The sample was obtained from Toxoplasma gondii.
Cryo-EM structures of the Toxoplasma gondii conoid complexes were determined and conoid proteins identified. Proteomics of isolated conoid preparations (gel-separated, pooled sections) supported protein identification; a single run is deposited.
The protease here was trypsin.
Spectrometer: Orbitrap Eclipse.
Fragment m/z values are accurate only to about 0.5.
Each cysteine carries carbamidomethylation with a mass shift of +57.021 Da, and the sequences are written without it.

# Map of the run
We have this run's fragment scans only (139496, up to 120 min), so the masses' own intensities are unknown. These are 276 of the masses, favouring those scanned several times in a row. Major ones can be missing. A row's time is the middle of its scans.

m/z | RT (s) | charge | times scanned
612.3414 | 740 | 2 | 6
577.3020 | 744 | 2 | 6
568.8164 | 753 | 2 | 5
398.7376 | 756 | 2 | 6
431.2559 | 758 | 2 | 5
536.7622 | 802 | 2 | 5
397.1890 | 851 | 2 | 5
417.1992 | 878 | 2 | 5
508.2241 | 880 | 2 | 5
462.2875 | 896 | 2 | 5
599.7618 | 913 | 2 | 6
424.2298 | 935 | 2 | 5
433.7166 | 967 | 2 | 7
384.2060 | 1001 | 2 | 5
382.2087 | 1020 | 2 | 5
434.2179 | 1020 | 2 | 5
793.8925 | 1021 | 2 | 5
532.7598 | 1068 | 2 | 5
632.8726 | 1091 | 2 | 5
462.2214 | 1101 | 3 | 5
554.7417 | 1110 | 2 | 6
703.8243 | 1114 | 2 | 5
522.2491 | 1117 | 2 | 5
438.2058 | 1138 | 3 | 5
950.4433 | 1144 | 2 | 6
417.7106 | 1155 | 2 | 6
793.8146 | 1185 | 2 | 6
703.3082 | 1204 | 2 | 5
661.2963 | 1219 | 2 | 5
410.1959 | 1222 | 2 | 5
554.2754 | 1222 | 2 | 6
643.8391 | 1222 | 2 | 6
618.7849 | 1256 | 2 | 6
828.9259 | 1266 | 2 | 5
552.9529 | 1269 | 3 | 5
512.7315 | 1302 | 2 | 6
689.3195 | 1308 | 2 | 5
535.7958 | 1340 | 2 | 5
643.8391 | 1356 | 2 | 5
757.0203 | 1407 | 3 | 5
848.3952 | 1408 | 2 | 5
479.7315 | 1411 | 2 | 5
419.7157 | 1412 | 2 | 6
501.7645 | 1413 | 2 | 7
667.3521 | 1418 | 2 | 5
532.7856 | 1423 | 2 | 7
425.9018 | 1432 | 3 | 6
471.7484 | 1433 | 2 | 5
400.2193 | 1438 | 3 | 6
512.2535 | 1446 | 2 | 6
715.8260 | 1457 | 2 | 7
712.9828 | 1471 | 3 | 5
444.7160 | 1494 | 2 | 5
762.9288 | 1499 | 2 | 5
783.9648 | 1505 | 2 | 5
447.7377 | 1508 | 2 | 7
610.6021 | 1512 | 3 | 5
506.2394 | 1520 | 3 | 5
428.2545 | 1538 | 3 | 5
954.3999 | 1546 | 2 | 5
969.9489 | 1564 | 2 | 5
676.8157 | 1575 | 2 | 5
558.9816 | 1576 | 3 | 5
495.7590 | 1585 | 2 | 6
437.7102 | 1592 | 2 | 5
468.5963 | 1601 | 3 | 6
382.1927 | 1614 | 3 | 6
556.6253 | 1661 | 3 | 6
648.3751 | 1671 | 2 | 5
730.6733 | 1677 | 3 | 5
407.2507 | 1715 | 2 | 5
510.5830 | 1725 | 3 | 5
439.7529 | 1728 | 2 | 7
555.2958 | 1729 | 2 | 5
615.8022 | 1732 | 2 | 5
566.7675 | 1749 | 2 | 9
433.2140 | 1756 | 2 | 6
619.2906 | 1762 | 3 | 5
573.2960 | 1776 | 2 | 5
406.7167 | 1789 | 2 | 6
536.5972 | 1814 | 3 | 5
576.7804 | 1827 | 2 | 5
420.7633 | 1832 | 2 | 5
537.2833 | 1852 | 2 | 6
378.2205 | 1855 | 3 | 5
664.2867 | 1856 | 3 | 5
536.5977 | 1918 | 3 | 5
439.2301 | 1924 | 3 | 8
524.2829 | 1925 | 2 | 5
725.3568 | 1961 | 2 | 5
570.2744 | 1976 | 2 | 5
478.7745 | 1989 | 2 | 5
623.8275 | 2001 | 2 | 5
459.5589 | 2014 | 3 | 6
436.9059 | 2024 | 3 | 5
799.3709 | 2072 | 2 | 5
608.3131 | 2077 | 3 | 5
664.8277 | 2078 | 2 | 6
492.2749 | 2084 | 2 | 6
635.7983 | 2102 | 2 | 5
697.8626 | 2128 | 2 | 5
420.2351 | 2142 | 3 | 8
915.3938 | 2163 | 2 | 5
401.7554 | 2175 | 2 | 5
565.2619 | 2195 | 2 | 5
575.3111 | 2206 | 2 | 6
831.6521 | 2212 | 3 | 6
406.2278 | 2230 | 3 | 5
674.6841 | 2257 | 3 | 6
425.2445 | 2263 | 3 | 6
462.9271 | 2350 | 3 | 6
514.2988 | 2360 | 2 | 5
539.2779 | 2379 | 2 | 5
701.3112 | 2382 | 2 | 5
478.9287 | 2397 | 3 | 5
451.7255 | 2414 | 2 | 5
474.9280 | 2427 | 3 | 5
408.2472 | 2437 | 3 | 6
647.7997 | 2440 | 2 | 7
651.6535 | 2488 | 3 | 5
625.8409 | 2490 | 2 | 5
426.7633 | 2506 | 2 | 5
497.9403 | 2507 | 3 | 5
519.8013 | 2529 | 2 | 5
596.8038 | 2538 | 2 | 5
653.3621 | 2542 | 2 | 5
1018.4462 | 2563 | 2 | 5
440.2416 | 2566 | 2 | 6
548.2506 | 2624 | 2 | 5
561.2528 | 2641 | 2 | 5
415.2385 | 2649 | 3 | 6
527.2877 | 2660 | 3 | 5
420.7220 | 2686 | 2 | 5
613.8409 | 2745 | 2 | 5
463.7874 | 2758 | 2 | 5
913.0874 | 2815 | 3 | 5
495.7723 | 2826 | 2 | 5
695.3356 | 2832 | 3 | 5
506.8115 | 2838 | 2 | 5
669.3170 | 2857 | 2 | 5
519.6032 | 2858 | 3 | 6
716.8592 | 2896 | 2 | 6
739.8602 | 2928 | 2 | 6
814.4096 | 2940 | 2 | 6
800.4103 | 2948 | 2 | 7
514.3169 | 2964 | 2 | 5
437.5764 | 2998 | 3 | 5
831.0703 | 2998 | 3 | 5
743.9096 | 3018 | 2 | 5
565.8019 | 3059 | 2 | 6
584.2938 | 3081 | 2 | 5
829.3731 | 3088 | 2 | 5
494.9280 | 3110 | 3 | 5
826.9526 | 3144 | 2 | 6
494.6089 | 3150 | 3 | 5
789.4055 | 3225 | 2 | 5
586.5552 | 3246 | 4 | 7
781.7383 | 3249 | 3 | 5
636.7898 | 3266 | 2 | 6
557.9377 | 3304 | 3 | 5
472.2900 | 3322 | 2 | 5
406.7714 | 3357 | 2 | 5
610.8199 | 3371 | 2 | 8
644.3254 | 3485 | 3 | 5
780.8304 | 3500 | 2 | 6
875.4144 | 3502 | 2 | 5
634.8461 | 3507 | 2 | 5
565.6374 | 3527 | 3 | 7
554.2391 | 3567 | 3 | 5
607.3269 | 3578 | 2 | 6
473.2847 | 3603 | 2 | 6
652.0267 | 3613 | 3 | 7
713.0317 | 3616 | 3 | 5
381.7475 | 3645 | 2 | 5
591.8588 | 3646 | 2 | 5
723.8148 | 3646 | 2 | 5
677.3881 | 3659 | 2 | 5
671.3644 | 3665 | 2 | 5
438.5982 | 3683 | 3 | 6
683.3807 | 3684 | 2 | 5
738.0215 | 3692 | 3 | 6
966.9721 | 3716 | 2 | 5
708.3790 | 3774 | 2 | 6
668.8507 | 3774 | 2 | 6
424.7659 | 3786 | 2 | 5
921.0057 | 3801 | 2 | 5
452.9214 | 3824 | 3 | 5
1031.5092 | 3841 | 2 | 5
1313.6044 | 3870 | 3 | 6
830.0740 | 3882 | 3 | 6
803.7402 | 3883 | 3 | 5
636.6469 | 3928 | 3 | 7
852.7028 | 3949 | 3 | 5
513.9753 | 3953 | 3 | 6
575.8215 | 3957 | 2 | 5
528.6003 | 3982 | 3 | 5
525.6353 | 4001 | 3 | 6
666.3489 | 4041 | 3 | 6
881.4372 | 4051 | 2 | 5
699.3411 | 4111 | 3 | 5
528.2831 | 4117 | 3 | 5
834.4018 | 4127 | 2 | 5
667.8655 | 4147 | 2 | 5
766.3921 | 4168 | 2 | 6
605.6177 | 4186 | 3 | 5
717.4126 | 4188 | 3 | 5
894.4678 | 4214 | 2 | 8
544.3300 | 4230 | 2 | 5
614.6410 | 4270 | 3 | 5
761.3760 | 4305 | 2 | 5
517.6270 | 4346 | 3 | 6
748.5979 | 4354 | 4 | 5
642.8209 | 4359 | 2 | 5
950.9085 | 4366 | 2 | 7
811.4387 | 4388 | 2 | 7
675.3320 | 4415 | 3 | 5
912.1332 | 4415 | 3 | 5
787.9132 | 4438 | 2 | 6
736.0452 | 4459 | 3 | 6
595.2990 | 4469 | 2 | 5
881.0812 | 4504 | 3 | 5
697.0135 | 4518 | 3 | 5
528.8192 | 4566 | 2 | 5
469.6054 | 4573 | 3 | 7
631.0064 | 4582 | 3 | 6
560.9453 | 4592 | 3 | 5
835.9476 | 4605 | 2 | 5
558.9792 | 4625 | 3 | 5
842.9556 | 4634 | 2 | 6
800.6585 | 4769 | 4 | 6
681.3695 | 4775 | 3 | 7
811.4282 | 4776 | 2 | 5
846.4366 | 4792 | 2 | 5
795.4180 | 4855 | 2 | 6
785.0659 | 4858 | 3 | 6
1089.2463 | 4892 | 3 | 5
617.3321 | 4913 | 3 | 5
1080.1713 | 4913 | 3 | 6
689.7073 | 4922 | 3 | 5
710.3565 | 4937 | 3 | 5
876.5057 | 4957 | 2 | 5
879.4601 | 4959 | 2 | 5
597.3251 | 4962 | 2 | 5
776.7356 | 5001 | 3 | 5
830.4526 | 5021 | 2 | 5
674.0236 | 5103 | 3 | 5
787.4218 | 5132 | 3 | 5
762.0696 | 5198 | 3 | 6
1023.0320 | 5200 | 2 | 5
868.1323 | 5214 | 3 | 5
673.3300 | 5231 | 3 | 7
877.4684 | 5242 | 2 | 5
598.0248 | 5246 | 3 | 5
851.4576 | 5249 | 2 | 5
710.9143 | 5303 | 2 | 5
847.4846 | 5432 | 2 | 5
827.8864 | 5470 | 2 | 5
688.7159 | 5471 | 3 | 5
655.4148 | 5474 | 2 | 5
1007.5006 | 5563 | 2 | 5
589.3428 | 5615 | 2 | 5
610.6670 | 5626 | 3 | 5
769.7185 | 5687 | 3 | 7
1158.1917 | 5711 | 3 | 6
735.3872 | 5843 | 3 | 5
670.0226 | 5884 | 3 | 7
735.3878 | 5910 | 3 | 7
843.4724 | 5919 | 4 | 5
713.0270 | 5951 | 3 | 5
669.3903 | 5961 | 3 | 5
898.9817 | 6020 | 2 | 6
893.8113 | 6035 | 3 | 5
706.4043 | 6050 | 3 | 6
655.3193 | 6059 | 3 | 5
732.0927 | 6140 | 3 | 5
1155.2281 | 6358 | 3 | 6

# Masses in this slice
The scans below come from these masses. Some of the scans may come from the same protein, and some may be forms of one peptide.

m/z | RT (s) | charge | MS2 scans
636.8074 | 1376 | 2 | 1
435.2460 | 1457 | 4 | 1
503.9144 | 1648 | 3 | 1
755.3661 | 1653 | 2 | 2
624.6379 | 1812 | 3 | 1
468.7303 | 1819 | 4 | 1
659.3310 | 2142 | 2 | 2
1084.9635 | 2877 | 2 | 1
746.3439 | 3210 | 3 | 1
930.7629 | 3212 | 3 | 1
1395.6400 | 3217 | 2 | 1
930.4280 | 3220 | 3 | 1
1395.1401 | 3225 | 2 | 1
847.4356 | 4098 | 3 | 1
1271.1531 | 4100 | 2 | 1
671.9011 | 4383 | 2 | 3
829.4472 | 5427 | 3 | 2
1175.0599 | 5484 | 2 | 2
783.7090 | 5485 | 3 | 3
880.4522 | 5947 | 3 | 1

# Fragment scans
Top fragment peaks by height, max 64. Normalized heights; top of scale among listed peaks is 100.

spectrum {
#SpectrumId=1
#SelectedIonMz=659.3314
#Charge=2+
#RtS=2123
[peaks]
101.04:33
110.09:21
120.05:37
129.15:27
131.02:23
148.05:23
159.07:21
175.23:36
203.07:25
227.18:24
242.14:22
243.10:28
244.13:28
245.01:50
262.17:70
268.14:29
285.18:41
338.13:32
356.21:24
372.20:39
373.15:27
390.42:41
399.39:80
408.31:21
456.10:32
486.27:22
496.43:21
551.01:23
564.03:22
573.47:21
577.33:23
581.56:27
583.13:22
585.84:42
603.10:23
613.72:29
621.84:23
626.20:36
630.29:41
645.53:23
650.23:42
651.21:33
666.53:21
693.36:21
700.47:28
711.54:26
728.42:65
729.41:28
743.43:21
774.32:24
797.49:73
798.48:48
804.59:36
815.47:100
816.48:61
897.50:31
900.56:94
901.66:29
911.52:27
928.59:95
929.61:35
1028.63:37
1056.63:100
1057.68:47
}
Likeliest peptide: QRPAAGFSLQNE
Certainty: very high
Fragment matches: 1056.63 = b10, 815.47 = b8, 928.59 = b9, 797.49 = b8-H2O, 262.17 = y2, 728.42 = b7, 816.48 = b8 iso1, 798.48 = b8-H2O iso1, 1057.68 = b10 iso1, 650.23 = p-H2O 2+, 585.84 = b11 2+, 285.18 = b2, 390.42 = y3, 120.05 = immonium F, 929.61 = b9 iso1, 101.04 = a1, 268.14 = b2-NH3, 729.41 = b7 iso1, 700.47 = a7, 911.52 = b9-NH3, 148.05 = y1, 486.27 = y4-NH3, 408.31 = b8 2+, 496.43 = a5

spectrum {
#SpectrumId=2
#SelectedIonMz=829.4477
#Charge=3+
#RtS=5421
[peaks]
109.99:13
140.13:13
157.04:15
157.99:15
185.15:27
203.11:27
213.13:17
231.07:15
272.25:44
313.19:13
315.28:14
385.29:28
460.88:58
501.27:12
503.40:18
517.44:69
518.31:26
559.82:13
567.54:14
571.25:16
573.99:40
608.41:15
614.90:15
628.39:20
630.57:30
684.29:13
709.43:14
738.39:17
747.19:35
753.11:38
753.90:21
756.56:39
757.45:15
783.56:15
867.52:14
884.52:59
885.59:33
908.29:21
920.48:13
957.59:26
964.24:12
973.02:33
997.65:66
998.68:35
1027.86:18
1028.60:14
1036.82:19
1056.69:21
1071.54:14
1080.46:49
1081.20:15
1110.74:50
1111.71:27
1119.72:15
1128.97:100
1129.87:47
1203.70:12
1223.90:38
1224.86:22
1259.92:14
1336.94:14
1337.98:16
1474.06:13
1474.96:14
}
Likeliest peptide: ETPSQEELVHLLILQQQDLPR
Certainty: very high
Fragment matches: 1128.97 = y19 2+, 997.65 = y8, 884.52 = y7, 1110.74 = y9, 1080.46 = y18 2+, 272.25 = y2, 756.56 = y6, 1223.90 = y10, 753.11 = y19 3+, 998.68 = y8 iso1, 973.02 = y16 2+, 885.59 = y7 iso1, 385.29 = y3, 203.11 = a2, 1111.71 = y9 iso1, 1224.86 = y10 iso1, 908.29 = y15 2+, 628.39 = y5, 1036.82 = y17 2+, 1027.86 = y17-H2O 2+, 213.13 = b2-H2O, 738.39 = y6-H2O, 231.07 = b2, 1119.72 = y19-H2O 2+, 757.45 = y6 iso1, 1474.96 = y12 iso1, 1336.94 = y11, 867.52 = y7-NH3, 1474.06 = y12

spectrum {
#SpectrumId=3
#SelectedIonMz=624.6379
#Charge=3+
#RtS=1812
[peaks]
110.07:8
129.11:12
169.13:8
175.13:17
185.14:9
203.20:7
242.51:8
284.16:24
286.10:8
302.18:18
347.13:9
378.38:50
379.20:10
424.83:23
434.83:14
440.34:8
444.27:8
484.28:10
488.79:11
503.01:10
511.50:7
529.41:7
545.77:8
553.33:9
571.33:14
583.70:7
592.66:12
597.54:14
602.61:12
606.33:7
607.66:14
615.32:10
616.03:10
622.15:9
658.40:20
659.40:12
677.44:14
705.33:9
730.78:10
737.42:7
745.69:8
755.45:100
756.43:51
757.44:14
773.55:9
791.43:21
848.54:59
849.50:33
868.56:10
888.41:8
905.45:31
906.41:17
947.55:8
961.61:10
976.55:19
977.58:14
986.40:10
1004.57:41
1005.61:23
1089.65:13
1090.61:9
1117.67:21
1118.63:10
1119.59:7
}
Likeliest peptide: EGDGREFGGVLPSSHATR
Certainty: very high
Fragment matches: 755.45 = y7, 848.54 = b8, 756.43 = y7 iso1, 378.38 = y7 2+, 1004.57 = b10, 905.45 = b9, 284.16 = b3-H2O, 424.83 = b8 2+, 1005.61 = b10 iso1, 791.43 = b7, 1117.67 = b11, 658.40 = y6, 302.18 = b3, 906.41 = b9 iso1, 175.13 = y1, 434.83 = y8 2+, 571.33 = y5, 484.28 = y4 or y9 2+, 1118.63 = b11 iso1, 868.56 = y8, 503.01 = b10 2+, 615.32 = y12 2+, 347.13 = y3, 553.33 = y5-H2O, 444.27 = b9-H2O 2+, 888.41 = b9-NH3, 169.13 = b2-H2O, 110.07 = immonium H, 737.42 = y7-H2O

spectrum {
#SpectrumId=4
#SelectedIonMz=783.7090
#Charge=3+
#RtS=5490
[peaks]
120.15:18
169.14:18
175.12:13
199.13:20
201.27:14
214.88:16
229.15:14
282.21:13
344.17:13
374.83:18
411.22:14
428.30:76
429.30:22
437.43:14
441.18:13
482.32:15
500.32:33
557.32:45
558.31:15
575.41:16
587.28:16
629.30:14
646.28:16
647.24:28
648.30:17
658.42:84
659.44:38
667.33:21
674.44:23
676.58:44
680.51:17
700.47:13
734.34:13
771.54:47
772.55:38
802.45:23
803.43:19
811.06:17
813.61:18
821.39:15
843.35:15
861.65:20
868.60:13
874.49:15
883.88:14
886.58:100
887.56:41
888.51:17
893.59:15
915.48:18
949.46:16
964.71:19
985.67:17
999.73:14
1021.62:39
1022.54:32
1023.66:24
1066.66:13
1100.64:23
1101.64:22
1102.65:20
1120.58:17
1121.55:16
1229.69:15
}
Likeliest peptide: DPSSLFSSAEVEDVDLTEPVGR
Certainty: very high
Fragment matches: 886.58 = y8, 658.42 = y6, 428.30 = y4, 771.54 = y7, 557.32 = y5, 887.56 = y8 iso1, 1021.62 = b10, 659.44 = y6 iso1, 500.32 = b5, 1022.54 = b10 iso1, 647.24 = b6, 1100.64 = y10, 429.30 = y4 iso1, 120.15 = immonium F, 1120.58 = b11, 985.67 = y9, 214.88 = y4 2+, 558.31 = y5 iso1, 482.32 = b5-H2O, 821.39 = b8, 1229.69 = y11, 874.49 = b9-H2O, 411.22 = y4-NH3 or b8 2+, 629.30 = b6-H2O, 175.12 = y1, 734.34 = b7, 282.21 = b3-H2O

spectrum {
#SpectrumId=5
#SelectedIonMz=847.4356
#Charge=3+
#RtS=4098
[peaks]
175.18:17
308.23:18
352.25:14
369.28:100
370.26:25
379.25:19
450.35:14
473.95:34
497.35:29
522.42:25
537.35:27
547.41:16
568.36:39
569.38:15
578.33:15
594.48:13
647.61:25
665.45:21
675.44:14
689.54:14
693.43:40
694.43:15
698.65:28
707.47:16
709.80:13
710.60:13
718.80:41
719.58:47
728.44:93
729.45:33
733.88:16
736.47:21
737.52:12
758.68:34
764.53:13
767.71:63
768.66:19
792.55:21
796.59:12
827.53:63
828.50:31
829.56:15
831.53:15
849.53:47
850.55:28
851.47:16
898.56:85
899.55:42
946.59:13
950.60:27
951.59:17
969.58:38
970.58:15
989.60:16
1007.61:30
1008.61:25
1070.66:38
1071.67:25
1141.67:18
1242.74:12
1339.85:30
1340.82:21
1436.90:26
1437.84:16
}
Likeliest peptide: SAPPLAGAADVGPPPTATAAVCAQPPR
Certainty: very high
Fragment matches: 369.28 = y3, 728.44 = y6, 898.56 = y8, 767.71 = y15 2+, 827.53 = y7, 899.55 = y8 iso1, 718.80 = y14 2+, 568.36 = y5, 969.58 = y9, 1070.66 = y10, 729.45 = y6 iso1, 828.50 = y7 iso1, 1339.85 = y13, 1007.61 = b12, 497.35 = y4, 537.35 = b6, 950.60 = b11, 1436.90 = y14, 370.26 = y3 iso1, 1071.67 = y10 iso1, 736.47 = b9, 1340.82 = y13 iso1, 665.45 = b8, 1141.67 = y11, 175.18 = y1, 989.60 = b12-H2O, 1437.84 = y14 iso1, 970.58 = y9 iso1, 569.38 = y5 iso1, 352.25 = y3-NH3, 594.48 = b7, 737.52 = b9 iso1, 1242.74 = y12

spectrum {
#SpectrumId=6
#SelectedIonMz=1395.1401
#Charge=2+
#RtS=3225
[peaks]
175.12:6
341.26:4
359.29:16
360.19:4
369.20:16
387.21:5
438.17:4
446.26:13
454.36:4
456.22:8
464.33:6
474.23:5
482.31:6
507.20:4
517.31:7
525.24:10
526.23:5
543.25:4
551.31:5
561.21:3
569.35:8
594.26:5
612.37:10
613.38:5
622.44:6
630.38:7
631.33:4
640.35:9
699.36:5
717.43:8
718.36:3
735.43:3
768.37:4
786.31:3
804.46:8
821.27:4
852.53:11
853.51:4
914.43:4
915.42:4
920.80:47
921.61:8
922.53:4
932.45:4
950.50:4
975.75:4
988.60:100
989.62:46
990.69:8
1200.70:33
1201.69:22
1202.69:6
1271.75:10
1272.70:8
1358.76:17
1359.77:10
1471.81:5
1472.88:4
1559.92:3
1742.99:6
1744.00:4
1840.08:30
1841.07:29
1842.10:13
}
Likeliest peptide: EEQSSSSSQPPSSLSAPDPSSSLASPSR
Certainty: very high
Fragment matches: 988.60 = y10, 920.80 = y19 2+, 989.62 = y10 iso1, 1200.70 = y12, 1840.08 = y19, 1841.07 = y19 iso1, 1201.69 = y12 iso1, 1358.76 = y14, 369.20 = b3-H2O, 359.29 = y3 or a3, 446.26 = y4 or a4, 1359.77 = y14 iso1, 612.37 = y6-H2O, 1271.75 = y13, 1272.70 = y13 iso1, 456.22 = b4-H2O, 517.31 = y5, 1742.99 = y18, 175.12 = y1, 1471.81 = y15, 474.23 = b4, 387.21 = b3, 543.25 = b5-H2O, 932.45 = b9-H2O, 1472.88 = y15 iso1, 1744.00 = y18 iso1, 950.50 = b9, 341.26 = y3-H2O, 561.21 = b5, 735.43 = b7

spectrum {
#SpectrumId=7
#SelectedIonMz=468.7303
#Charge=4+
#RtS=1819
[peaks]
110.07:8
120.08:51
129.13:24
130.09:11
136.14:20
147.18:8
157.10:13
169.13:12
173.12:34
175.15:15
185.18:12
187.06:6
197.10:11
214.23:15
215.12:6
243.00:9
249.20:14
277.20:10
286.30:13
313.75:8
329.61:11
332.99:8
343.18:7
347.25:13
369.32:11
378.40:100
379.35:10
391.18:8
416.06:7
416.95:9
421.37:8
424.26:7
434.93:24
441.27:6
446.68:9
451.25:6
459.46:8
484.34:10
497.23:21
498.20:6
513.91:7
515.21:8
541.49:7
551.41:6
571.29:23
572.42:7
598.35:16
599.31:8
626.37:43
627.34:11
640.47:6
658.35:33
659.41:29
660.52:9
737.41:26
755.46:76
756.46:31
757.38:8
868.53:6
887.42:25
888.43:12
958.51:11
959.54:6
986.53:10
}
Same neutral mass as scan 3, in a different charge state and at about the same time. Shared peaks include that scan's y1, y3, y5, y6, y7, y7 2+, y8 and y8 2+.
Likeliest peptide: EGDGREFGGVLPSSHATR
Certainty: very high
Fragment matches: 378.40 = y7 2+, 755.46 = y7, 120.08 = immonium F, 626.37 = b6-H2O, 658.35 = y6, 756.46 = y7 iso1, 737.41 = y7-H2O, 887.42 = b9-H2O, 434.93 = y8 2+, 571.29 = y5, 497.23 = b5-H2O, 175.15 = y1, 157.10 = y1-H2O, 347.25 = y3, 286.30 = y5 2+, 169.13 = b2-H2O, 888.43 = b9-H2O iso1, 627.34 = b6-H2O iso1, 484.34 = y4, 110.07 = immonium H, 515.21 = b5, 541.49 = y11 2+, 572.42 = y5 iso1, 187.06 = b2, 640.47 = y6-H2O, 868.53 = y8

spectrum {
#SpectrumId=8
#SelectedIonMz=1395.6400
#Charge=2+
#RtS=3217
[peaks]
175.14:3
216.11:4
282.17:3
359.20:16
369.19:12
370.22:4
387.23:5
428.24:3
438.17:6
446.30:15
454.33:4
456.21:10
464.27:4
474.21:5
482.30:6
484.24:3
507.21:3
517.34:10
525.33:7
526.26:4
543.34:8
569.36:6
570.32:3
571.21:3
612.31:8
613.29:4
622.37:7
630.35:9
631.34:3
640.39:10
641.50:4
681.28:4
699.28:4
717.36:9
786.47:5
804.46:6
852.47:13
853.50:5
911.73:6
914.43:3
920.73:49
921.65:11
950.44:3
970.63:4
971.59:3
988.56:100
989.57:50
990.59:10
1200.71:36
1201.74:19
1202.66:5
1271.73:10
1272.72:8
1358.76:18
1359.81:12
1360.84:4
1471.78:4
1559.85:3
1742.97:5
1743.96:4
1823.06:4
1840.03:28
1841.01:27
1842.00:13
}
Likeliest peptide: EEQSSSSSQPPSSLSAPDPSSSLASPSR selected as M+1
Certainty: very high
Fragment matches: 988.56 = y10, 989.57 = y10 iso1, 920.73 = y19 2+, 1200.71 = y12, 1840.03 = y19, 1841.01 = y19 iso1, 1201.74 = y12 iso1, 1358.76 = y14, 359.20 = y3 or a3, 446.30 = y4, 369.19 = b3-H2O, 1359.81 = y14 iso1, 1271.73 = y13, 517.34 = y5, 456.21 = b4-H2O, 717.36 = y7 or b7-H2O, 630.35 = y6 or b6-H2O, 1272.72 = y13 iso1, 612.31 = y6-H2O, 543.34 = b5-H2O, 786.47 = y8-H2O, 387.23 = b3, 1742.97 = y18, 474.21 = b4, 970.63 = y10-H2O, 1743.96 = y18 iso1, 1471.78 = y15, 1823.06 = y19-NH3, 175.14 = y1, 428.24 = y4-H2O, 950.44 = b9

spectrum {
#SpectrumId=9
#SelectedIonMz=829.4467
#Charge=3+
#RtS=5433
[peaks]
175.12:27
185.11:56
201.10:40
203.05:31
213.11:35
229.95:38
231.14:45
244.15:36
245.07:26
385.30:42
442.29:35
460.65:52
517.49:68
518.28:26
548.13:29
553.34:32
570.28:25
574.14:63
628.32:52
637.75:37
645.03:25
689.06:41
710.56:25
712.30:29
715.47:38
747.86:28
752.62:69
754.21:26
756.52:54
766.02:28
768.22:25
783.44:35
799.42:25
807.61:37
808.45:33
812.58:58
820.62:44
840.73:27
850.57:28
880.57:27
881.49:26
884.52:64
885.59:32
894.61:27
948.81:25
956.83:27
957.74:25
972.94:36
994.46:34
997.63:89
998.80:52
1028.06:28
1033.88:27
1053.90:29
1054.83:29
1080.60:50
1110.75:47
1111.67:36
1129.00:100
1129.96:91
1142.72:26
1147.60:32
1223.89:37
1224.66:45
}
The same precursor as scan 2 and at about the same time. The peaks in common include that scan's y5, y6, y7, y8, y9, y10, y16 2+ and y19 2+.
Likeliest peptide: ETPSQEELVHLLILQQQDLPR
Certainty: very high
Fragment matches: 1129.00 = y19 2+, 997.63 = y8, 884.52 = y7, 756.52 = y6, 998.80 = y8 iso1, 628.32 = y5, 1110.75 = y9, 231.14 = b2, 385.30 = y3, 689.06 = b12 2+, 1223.89 = y10, 972.94 = y16 2+, 1111.67 = y9 iso1, 213.11 = b2-H2O, 994.46 = b17 2+, 885.59 = y7 iso1, 175.12 = y1

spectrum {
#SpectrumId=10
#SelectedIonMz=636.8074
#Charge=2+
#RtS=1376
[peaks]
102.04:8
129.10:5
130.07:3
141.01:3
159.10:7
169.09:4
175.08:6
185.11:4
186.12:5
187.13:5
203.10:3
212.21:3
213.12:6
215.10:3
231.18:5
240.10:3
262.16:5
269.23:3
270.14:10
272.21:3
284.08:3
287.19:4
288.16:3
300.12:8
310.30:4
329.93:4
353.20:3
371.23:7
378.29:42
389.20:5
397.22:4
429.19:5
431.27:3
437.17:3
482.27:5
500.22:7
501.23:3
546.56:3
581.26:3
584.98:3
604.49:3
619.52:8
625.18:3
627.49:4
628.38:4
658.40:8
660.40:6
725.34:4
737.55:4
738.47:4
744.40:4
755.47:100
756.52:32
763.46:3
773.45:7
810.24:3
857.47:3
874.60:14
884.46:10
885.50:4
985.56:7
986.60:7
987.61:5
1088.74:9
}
Likeliest peptide: ASETEPPGLESR
Certainty: very high
Fragment matches: 755.47 = y7, 378.29 = y7 2+, 756.52 = y7 iso1, 884.46 = y8, 270.14 = b3-H2O, 658.40 = y6, 985.56 = y9, 371.23 = b4-H2O, 159.10 = b2, 500.22 = b5-H2O, 175.08 = y1, 389.20 = b4, 262.16 = y2, 885.50 = y8 iso1, 738.47 = y7-NH3, 141.01 = b2-H2O, 288.16 = b3

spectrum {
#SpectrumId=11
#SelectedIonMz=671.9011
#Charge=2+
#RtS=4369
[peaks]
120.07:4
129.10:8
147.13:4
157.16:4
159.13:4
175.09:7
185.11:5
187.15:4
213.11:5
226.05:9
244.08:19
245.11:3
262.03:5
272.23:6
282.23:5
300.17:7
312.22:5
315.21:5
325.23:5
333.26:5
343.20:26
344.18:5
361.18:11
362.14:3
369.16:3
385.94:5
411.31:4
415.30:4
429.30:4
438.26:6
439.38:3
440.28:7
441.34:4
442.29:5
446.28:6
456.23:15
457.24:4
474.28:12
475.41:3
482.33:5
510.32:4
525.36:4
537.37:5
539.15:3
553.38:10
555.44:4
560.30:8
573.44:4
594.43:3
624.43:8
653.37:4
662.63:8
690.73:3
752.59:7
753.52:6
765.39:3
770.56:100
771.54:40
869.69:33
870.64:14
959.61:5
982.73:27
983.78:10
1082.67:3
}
Likeliest peptide: SSSVLVPLTQLAK
Certainty: very high
Fragment matches: 770.56 = y7, 771.54 = y7 iso1, 869.69 = y8, 982.73 = y9, 343.20 = b4-H2O, 244.08 = b3-H2O, 456.23 = b5-H2O, 870.64 = y8 iso1, 474.28 = b5, 361.18 = b4, 983.78 = y9 iso1, 560.30 = y5, 662.63 = p-H2O 2+, 129.10 = y1-H2O, 175.09 = b2, 752.59 = y7-H2O, 446.28 = a5, 333.26 = a4, 442.29 = y4-NH3, 262.03 = b3, 457.24 = b5-H2O iso1, 573.44 = b6, 157.16 = b2-H2O, 555.44 = b6-H2O, 765.39 = b8-H2O, 475.41 = b5 iso1, 362.14 = b4 iso1

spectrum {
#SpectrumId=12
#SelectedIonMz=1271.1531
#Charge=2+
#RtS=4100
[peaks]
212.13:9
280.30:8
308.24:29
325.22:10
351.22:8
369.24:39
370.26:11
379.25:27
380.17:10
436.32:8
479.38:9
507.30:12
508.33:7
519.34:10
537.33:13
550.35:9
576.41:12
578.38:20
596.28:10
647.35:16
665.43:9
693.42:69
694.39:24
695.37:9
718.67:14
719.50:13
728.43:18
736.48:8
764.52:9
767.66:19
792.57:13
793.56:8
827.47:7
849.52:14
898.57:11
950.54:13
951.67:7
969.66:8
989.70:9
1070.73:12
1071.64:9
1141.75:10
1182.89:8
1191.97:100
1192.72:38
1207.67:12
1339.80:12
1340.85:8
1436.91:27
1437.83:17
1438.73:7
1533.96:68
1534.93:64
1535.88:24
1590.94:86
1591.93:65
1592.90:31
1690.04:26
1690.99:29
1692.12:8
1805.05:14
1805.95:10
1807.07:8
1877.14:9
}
Likeliest peptide: SAPPLAGAADVGPPPTATAAVCAQPPR selected as M+1
Certainty: very high
Fragment matches: 1191.97 = y25 2+, 1590.94 = y16, 1533.96 = y15, 1591.93 = y16 iso1, 1534.93 = y15 iso1, 369.24 = y3, 1690.99 = y17 iso1, 1436.91 = y14, 1690.04 = y17, 767.66 = y15 2+, 728.43 = y6, 1437.83 = y14 iso1, 647.35 = b8-H2O, 1805.05 = y18, 537.33 = b6, 950.54 = b11, 1070.73 = y10, 1339.80 = y13, 576.41 = b7-H2O, 370.26 = y3 iso1, 898.57 = y8, 1805.95 = y18 iso1, 519.34 = b6-H2O, 1141.75 = y11, 325.22 = a4, 1071.64 = y10 iso1, 479.38 = y4-H2O, 665.43 = b8, 550.35 = y5-H2O, 989.70 = b12-H2O, 1340.85 = y13 iso1, 351.22 = y3-H2O, 1182.89 = y25-H2O 2+, 969.66 = y9, 736.48 = b9, 827.47 = y7

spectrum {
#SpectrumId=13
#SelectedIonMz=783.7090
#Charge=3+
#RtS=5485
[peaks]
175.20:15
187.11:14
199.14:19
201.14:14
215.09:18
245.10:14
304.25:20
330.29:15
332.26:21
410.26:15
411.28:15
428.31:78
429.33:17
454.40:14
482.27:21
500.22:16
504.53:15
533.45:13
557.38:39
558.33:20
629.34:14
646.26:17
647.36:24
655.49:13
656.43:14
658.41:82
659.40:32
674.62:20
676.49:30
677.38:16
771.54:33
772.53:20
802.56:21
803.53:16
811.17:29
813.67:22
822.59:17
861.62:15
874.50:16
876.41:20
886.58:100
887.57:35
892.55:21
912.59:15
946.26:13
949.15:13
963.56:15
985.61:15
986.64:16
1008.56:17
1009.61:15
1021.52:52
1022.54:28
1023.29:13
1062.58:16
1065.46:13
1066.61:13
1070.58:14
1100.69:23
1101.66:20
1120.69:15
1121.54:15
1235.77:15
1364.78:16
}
The same precursor as scan 4 and at about the same time. The peaks in common include scan 4's y1, y4, y5, y6, y7, y8, y9 and y10.
Likeliest peptide: DPSSLFSSAEVEDVDLTEPVGR
Certainty: very high
Fragment matches: 886.58 = y8, 658.41 = y6, 428.31 = y4, 1021.52 = b10, 557.38 = y5, 887.57 = y8 iso1, 771.54 = y7, 659.40 = y6 iso1, 1022.54 = b10 iso1, 647.36 = b6, 1100.69 = y10, 892.55 = b9, 482.27 = b5-H2O, 772.53 = y7 iso1, 1101.66 = y10 iso1, 429.33 = y4 iso1, 500.22 = b5, 874.50 = b9-H2O, 1364.78 = b13, 175.20 = y1, 985.61 = y9, 1120.69 = b11, 629.34 = b6-H2O

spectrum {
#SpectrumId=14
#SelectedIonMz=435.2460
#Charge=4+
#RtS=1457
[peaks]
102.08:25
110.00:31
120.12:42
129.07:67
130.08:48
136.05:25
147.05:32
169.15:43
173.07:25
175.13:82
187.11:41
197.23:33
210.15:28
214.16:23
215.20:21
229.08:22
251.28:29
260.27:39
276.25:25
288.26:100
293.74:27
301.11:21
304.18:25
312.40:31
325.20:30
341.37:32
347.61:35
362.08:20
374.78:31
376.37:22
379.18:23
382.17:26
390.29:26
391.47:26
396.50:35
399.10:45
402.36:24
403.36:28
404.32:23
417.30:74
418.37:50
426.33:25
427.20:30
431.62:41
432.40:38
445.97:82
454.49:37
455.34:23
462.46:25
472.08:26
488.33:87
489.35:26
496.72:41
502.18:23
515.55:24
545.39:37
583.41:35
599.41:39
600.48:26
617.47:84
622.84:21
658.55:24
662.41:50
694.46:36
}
Likeliest peptide: GSRPGKPVQLTEAEIR
Certainty: very high
Fragment matches: 288.26 = y2, 488.33 = y4, 617.47 = y5, 175.13 = y1, 417.30 = y3, 454.49 = b9 2+, 583.41 = b6, 489.35 = y4 iso1, 390.29 = b8 2+, 301.11 = b3

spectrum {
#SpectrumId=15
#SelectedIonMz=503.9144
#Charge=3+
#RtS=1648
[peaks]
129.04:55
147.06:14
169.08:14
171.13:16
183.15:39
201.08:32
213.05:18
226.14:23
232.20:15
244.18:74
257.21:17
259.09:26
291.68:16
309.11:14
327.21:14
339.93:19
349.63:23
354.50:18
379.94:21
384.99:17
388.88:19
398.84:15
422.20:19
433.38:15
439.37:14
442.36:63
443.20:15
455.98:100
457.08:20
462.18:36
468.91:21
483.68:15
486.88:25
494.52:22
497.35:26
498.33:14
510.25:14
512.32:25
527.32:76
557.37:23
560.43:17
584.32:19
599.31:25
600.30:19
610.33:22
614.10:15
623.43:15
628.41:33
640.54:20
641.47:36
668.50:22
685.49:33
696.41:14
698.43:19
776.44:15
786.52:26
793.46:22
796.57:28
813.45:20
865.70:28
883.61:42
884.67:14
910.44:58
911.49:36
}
Likeliest peptide: EVSGNLPDVHAESR
Certainty: very high
Fragment matches: 455.98 = y8 2+, 244.18 = y2-H2O or b5 2+, 910.44 = y8, 641.47 = y12 2+, 462.18 = y4, 201.08 = a2, 599.31 = y5, 512.32 = y9 2+, 349.63 = b7 2+ or y6 2+, 668.50 = b13 2+, 813.45 = y7, 698.43 = y6, 560.43 = b11 2+ or y10-H2O 2+

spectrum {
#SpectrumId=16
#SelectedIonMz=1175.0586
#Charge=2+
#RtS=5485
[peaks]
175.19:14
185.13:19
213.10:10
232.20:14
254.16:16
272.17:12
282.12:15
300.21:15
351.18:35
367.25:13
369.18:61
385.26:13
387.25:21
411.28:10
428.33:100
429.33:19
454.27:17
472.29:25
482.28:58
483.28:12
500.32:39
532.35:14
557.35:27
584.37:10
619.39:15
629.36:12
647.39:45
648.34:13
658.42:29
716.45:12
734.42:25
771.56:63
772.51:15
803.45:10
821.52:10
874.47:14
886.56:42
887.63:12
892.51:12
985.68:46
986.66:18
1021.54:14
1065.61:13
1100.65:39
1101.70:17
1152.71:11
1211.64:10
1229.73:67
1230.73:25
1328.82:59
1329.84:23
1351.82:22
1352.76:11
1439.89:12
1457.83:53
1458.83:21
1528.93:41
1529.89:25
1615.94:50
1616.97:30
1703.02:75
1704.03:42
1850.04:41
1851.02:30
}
Same neutral mass as scan 4, in a different charge state and at about the same time. Recurring here: that scan's y4, y5, y6, y7, y8, y9, y10 and y11.
Likeliest peptide: DPSSLFSSAEVEDVDLTEPVGR
Certainty: very high
Fragment matches: 428.33 = y4, 1703.02 = y16, 1229.73 = y11, 771.56 = y7, 369.18 = b4-H2O, 1328.82 = y12, 482.28 = b5-H2O, 1457.83 = y13, 1615.94 = y15, 985.68 = y9, 647.39 = b6, 1704.03 = y16 iso1, 886.56 = y8, 1528.93 = y14, 1850.04 = y17, 500.32 = b5, 1100.65 = y10, 1851.02 = y17 iso1, 1616.97 = y15 iso1, 658.42 = y6, 557.35 = y5, 1529.89 = y14 iso1, 1230.73 = y11 iso1, 472.29 = a5, 734.42 = b7, 1329.84 = y12 iso1, 387.25 = b4, 1458.83 = y13 iso1, 185.13 = a2, 429.33 = y4 iso1, 986.66 = y9 iso1, 1101.70 = y10 iso1, 619.39 = a6, 282.12 = b3-H2O, 772.51 = y7 iso1, 300.21 = b3, 232.20 = y2, 1021.54 = b10, 874.47 = b9-H2O, 175.19 = y1, 648.34 = b6 iso1, 483.28 = b5-H2O iso1, 629.36 = b6-H2O, 272.17 = a3, 716.45 = b7-H2O, 1439.89 = y13-H2O, 887.63 = y8 iso1, 892.51 = b9, 803.45 = b8-H2O, 411.28 = y4-NH3, 1211.64 = y11-H2O, 213.10 = b2, 821.52 = b8

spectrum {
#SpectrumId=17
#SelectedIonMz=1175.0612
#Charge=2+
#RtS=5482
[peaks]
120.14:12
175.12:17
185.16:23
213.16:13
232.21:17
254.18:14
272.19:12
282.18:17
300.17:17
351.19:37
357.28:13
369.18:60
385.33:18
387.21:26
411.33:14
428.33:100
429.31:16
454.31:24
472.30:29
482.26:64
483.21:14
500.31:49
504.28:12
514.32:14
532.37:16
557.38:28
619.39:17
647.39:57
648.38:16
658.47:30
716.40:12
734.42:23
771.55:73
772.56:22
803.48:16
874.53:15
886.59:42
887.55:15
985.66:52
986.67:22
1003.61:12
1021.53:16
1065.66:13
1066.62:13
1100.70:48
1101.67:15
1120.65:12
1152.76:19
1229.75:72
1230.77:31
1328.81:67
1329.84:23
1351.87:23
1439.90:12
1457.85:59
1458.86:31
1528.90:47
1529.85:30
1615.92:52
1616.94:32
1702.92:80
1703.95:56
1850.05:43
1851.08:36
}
The same neutral mass as scan 4, at another charge and at about the same time. Shared peaks include that scan's y4, y5, y6, y7, y8, y9, y10 and y11.
Likeliest peptide: DPSSLFSSAEVEDVDLTEPVGR
Certainty: very high
Fragment matches: 428.33 = y4, 1702.92 = y16, 771.55 = y7, 1229.75 = y11, 1328.81 = y12, 482.26 = b5-H2O, 369.18 = b4-H2O, 1457.85 = y13, 647.39 = b6, 1703.95 = y16 iso1, 1615.92 = y15, 985.66 = y9, 500.31 = b5, 1100.70 = y10, 1528.90 = y14, 1850.05 = y17, 886.59 = y8, 1851.08 = y17 iso1, 1616.94 = y15 iso1, 1230.77 = y11 iso1, 1458.86 = y13 iso1, 658.47 = y6, 1529.85 = y14 iso1, 472.30 = a5, 557.38 = y5, 387.21 = b4, 734.42 = b7, 1329.84 = y12 iso1, 185.16 = a2, 772.56 = y7 iso1, 986.67 = y9 iso1, 282.18 = b3-H2O, 175.12 = y1, 232.21 = y2, 619.39 = a6, 300.17 = b3, 1021.53 = b10, 803.48 = b8-H2O, 429.31 = y4 iso1, 648.38 = b6 iso1, 1101.67 = y10 iso1, 887.55 = y8 iso1, 874.53 = b9-H2O, 411.33 = y4-NH3, 483.21 = b5-H2O iso1, 213.16 = b2, 272.19 = a3, 1003.61 = b10-H2O, 120.14 = immonium F, 1439.90 = y13-H2O, 716.40 = b7-H2O, 1120.65 = b11

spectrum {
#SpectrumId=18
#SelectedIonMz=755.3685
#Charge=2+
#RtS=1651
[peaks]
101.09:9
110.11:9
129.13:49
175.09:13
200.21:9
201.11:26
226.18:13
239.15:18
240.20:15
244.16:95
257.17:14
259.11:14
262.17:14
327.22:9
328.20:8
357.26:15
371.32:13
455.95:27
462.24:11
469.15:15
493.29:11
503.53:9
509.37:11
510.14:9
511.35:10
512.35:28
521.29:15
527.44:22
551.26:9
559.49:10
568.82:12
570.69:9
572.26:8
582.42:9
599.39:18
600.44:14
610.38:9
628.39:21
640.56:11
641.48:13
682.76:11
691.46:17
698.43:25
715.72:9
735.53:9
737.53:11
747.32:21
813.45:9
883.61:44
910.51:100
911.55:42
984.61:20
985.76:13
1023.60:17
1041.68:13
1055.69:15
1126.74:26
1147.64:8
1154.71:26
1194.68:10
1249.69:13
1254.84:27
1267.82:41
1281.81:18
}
Same neutral mass as scan 15, in a different charge state and at about the same time. Recurring here: scan 15's y4, y5, y6, y7, y8, y8 2+, y9 2+ and y12 2+.
Likeliest peptide: EVSGNLPDVHAESR
Certainty: very high
Fragment matches: 910.51 = y8, 512.35 = y9 2+, 455.95 = y8 2+, 201.11 = a2, 698.43 = y6, 599.39 = y5, 1281.81 = y12, 1023.60 = y9, 262.17 = y2, 175.09 = y1, 641.48 = y12 2+, 462.24 = y4, 1194.68 = y11, 582.42 = b6-H2O or y5-NH3, 110.11 = immonium H, 813.45 = y7

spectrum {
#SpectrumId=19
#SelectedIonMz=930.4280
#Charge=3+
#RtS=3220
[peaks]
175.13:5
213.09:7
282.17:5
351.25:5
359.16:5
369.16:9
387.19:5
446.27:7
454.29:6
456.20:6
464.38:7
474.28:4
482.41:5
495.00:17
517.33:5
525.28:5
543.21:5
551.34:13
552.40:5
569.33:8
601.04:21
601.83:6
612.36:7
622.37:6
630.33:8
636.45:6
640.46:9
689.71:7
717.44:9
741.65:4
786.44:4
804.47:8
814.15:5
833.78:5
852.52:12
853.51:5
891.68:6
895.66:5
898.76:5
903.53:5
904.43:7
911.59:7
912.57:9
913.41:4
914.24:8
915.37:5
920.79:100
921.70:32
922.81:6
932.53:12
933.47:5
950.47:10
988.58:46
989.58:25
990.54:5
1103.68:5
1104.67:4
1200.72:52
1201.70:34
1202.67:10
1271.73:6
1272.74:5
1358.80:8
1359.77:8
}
Same neutral mass as scan 6, at another charge and at about the same time. Recurring here: that scan's b9, y1, y5, y10, y12, y13, y14 and y19 2+.
Likeliest peptide: EEQSSSSSQPPSSLSAPDPSSSLASPSR
Certainty: very high
Fragment matches: 920.79 = y19 2+, 1200.72 = y12, 988.58 = y10, 1201.70 = y12 iso1, 989.58 = y10 iso1, 601.04 = y12 2+, 495.00 = y10 2+, 932.53 = b9-H2O, 950.47 = b9, 717.44 = y7, 369.16 = b3-H2O, 1359.77 = y14 iso1, 1358.80 = y14, 804.47 = y8, 911.59 = y19-H2O 2+, 612.36 = y6-H2O, 1271.73 = y13, 636.45 = y13 2+, 456.20 = b4-H2O, 387.19 = b3, 517.33 = y5, 1103.68 = y11, 175.13 = y1, 1272.74 = y13 iso1, 474.28 = b4, 1104.67 = y11 iso1

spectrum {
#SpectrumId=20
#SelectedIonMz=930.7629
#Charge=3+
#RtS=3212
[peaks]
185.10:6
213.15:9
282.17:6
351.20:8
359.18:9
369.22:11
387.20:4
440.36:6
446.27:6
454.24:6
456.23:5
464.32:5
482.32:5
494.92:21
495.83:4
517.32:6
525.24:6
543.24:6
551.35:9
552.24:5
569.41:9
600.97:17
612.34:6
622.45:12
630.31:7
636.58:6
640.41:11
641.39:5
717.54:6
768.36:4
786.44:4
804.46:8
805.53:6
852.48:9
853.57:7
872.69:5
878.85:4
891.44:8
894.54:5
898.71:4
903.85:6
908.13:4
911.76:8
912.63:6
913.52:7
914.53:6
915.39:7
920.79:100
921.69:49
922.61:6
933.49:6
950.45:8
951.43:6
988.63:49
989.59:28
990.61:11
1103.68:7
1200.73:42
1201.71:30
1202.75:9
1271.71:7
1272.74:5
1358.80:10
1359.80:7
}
Likeliest peptide: EEQSSSSSQPPSSLSAPDPSSSLASPSR selected as M+1
Certainty: very high
Fragment matches: 920.79 = y19 2+, 988.63 = y10, 1200.73 = y12, 1201.71 = y12 iso1, 989.59 = y10 iso1, 494.92 = y10 2+, 600.97 = y12 2+, 369.22 = b3-H2O, 1358.80 = y14, 359.18 = y3 or a3, 804.46 = y8, 911.76 = y19-H2O 2+, 950.45 = b9, 891.44 = y9, 1359.80 = y14 iso1, 1103.68 = y11, 1271.71 = y13, 933.49 = b9-NH3, 543.24 = b5-H2O, 951.43 = b9 iso1, 717.54 = y7, 517.32 = y5, 612.34 = y6-H2O, 636.58 = y13 2+, 1272.74 = y13 iso1, 456.23 = b4-H2O, 387.20 = b3

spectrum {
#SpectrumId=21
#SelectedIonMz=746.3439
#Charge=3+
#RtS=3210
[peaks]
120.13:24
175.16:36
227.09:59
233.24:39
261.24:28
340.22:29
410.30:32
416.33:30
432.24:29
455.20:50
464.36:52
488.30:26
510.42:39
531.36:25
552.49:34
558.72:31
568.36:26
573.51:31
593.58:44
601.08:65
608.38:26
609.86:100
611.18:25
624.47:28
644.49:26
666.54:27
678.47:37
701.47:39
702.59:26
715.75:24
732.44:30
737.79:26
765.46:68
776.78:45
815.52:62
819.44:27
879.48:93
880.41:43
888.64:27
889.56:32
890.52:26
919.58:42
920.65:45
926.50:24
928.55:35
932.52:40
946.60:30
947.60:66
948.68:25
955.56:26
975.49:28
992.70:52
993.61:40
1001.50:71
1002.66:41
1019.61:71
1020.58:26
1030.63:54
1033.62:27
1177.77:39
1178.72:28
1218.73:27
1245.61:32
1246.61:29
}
Likeliest peptide: IFCM[Oxidation]HGGLSPELNSM[Oxidation]DQIR
Certainty: very high
Fragment matches: 609.86 = y10 2+, 879.48 = y7, 1019.61 = b9, 765.46 = y6, 992.70 = y8, 880.41 = y7 iso1, 932.52 = b8, 993.61 = y8 iso1, 510.42 = b9 2+, 233.24 = a2, 678.47 = y5, 175.16 = y1, 410.30 = b7 2+, 1245.61 = b11, 558.72 = b10 2+, 416.33 = y3, 1246.61 = b11 iso1, 975.49 = b17 2+, 261.24 = b2, 1218.73 = y10, 819.44 = b7, 1020.58 = b9 iso1, 644.49 = y11-H2O 2+, 568.36 = b4, 531.36 = y4, 120.13 = immonium F

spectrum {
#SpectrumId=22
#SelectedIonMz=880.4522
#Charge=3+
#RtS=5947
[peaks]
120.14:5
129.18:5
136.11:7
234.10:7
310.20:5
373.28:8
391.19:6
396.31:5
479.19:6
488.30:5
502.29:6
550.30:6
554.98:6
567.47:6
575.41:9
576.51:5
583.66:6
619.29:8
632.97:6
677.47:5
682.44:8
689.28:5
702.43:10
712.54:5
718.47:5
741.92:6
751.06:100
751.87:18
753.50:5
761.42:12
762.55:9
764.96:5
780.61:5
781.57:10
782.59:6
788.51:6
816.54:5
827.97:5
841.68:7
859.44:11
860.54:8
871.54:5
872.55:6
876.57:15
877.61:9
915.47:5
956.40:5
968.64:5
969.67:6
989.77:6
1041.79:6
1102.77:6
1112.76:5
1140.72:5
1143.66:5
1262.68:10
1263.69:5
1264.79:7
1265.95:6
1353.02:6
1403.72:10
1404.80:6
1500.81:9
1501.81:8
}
Likeliest peptide: IVRPTDVPDTGLLCDLLWSDPEK
Certainty: very high
Fragment matches: 761.42 = y6, 1262.68 = y10, 781.57 = b7, 575.41 = y5, 373.28 = y3, 682.44 = b6, 1264.79 = b12, 782.59 = b7 iso1, 1265.95 = b12 iso1, 632.97 = b12 2+, 567.47 = b5, 1102.77 = y9, 872.55 = y15-H2O 2+, 969.67 = y8-H2O, 129.18 = y1-H2O, 488.30 = y4, 753.50 = a7

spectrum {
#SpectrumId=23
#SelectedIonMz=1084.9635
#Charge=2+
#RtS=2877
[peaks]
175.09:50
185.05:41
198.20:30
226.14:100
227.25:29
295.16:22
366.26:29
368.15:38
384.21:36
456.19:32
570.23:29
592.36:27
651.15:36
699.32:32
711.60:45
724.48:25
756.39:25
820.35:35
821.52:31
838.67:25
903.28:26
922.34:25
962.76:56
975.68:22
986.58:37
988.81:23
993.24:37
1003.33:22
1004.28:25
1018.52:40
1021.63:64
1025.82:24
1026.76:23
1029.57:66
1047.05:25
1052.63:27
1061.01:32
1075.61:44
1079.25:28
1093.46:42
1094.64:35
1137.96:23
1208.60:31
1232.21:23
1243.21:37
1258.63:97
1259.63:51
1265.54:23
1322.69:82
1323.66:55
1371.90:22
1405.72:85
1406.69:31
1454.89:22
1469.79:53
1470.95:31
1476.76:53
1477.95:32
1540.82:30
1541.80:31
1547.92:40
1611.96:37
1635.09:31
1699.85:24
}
Likeliest peptide: EDPQSAAFGGDGTDENAM[Oxidation]IAR selected as M+1
Certainty: very high
Fragment matches: 1322.69 = y13, 962.76 = y19 2+, 1323.66 = y13 iso1, 1469.79 = y14, 175.09 = y1, 1093.46 = y10, 1611.96 = y16, 1094.64 = y10 iso1, 820.35 = y7, 699.32 = b7, 1470.95 = y14 iso1, 1208.60 = y11, 1541.80 = y15 iso1, 1540.82 = y15, 903.28 = b9, 1265.54 = y12

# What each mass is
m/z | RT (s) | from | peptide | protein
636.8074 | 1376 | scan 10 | ASETEPPGLESR | RING-type domain-containing protein (S8GK70)
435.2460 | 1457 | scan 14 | GSRPGKPVQLTEAEIR | Serine/threonine-protein phosphatase (A0A125YY13)
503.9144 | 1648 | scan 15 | EVSGNLPDVHAESR | RING-type domain-containing protein (S8GK70)
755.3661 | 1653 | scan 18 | EVSGNLPDVHAESR | RING-type domain-containing protein (S8GK70)
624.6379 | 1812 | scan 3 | EGDGREFGGVLPSSHATR | RING-type domain-containing protein (S8GK70)
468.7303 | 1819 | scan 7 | EGDGREFGGVLPSSHATR | RING-type domain-containing protein (S8GK70)
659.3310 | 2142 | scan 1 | QRPAAGFSLQNE | RING-type domain-containing protein (S8GK70)
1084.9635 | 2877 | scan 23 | EDPQSAAFGGDGTDENAM[Oxidation]IAR selected as M+1 | RING-type domain-containing protein (S8GK70)
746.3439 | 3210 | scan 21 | IFCM[Oxidation]HGGLSPELNSM[Oxidation]DQIR | Serine/threonine-protein phosphatase (A0A125YY13)
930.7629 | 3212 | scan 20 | EEQSSSSSQPPSSLSAPDPSSSLASPSR selected as M+1 | RING-type domain-containing protein (S8GK70)
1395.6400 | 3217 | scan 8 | EEQSSSSSQPPSSLSAPDPSSSLASPSR selected as M+1 | RING-type domain-containing protein (S8GK70)
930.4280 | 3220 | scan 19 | EEQSSSSSQPPSSLSAPDPSSSLASPSR | RING-type domain-containing protein (S8GK70)
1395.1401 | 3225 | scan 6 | EEQSSSSSQPPSSLSAPDPSSSLASPSR | RING-type domain-containing protein (S8GK70)
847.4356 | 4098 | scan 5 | SAPPLAGAADVGPPPTATAAVCAQPPR | RING-type domain-containing protein (S8GK70)
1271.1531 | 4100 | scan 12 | SAPPLAGAADVGPPPTATAAVCAQPPR selected as M+1 | RING-type domain-containing protein (S8GK70)
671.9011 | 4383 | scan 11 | SSSVLVPLTQLAK | RING-type domain-containing protein (S8GK70)
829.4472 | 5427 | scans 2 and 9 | ETPSQEELVHLLILQQQDLPR | RING-type domain-containing protein (S8GK70)
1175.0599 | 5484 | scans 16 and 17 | DPSSLFSSAEVEDVDLTEPVGR | RING-type domain-containing protein (S8GK70)
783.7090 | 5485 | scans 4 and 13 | DPSSLFSSAEVEDVDLTEPVGR | RING-type domain-containing protein (S8GK70)
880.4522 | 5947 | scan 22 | IVRPTDVPDTGLLCDLLWSDPEK | Serine/threonine-protein phosphatase (A0A125YY13)

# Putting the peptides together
- Scans 1, 2, 3, 4, 5, 6, 7, 8, 9, 10, 11, 12, 13, 15, 16, 17, 18, 19, 20 and 23: 10 peptides of RING-type domain-containing protein (TGME49_231930, S8GK70). These scans cover residues 132-159, 165-191, 290-310, 339-350, 517-529, 586-617, 621-641, 655-676 and 793-804 of its 804 residues.
- Scans 14, 21 and 22: 3 peptides of Serine/threonine-protein phosphatase (TGME49_310700, A0A125YY13). These scans cover residues 20-35, 168-186 and 188-210 of its 306 residues.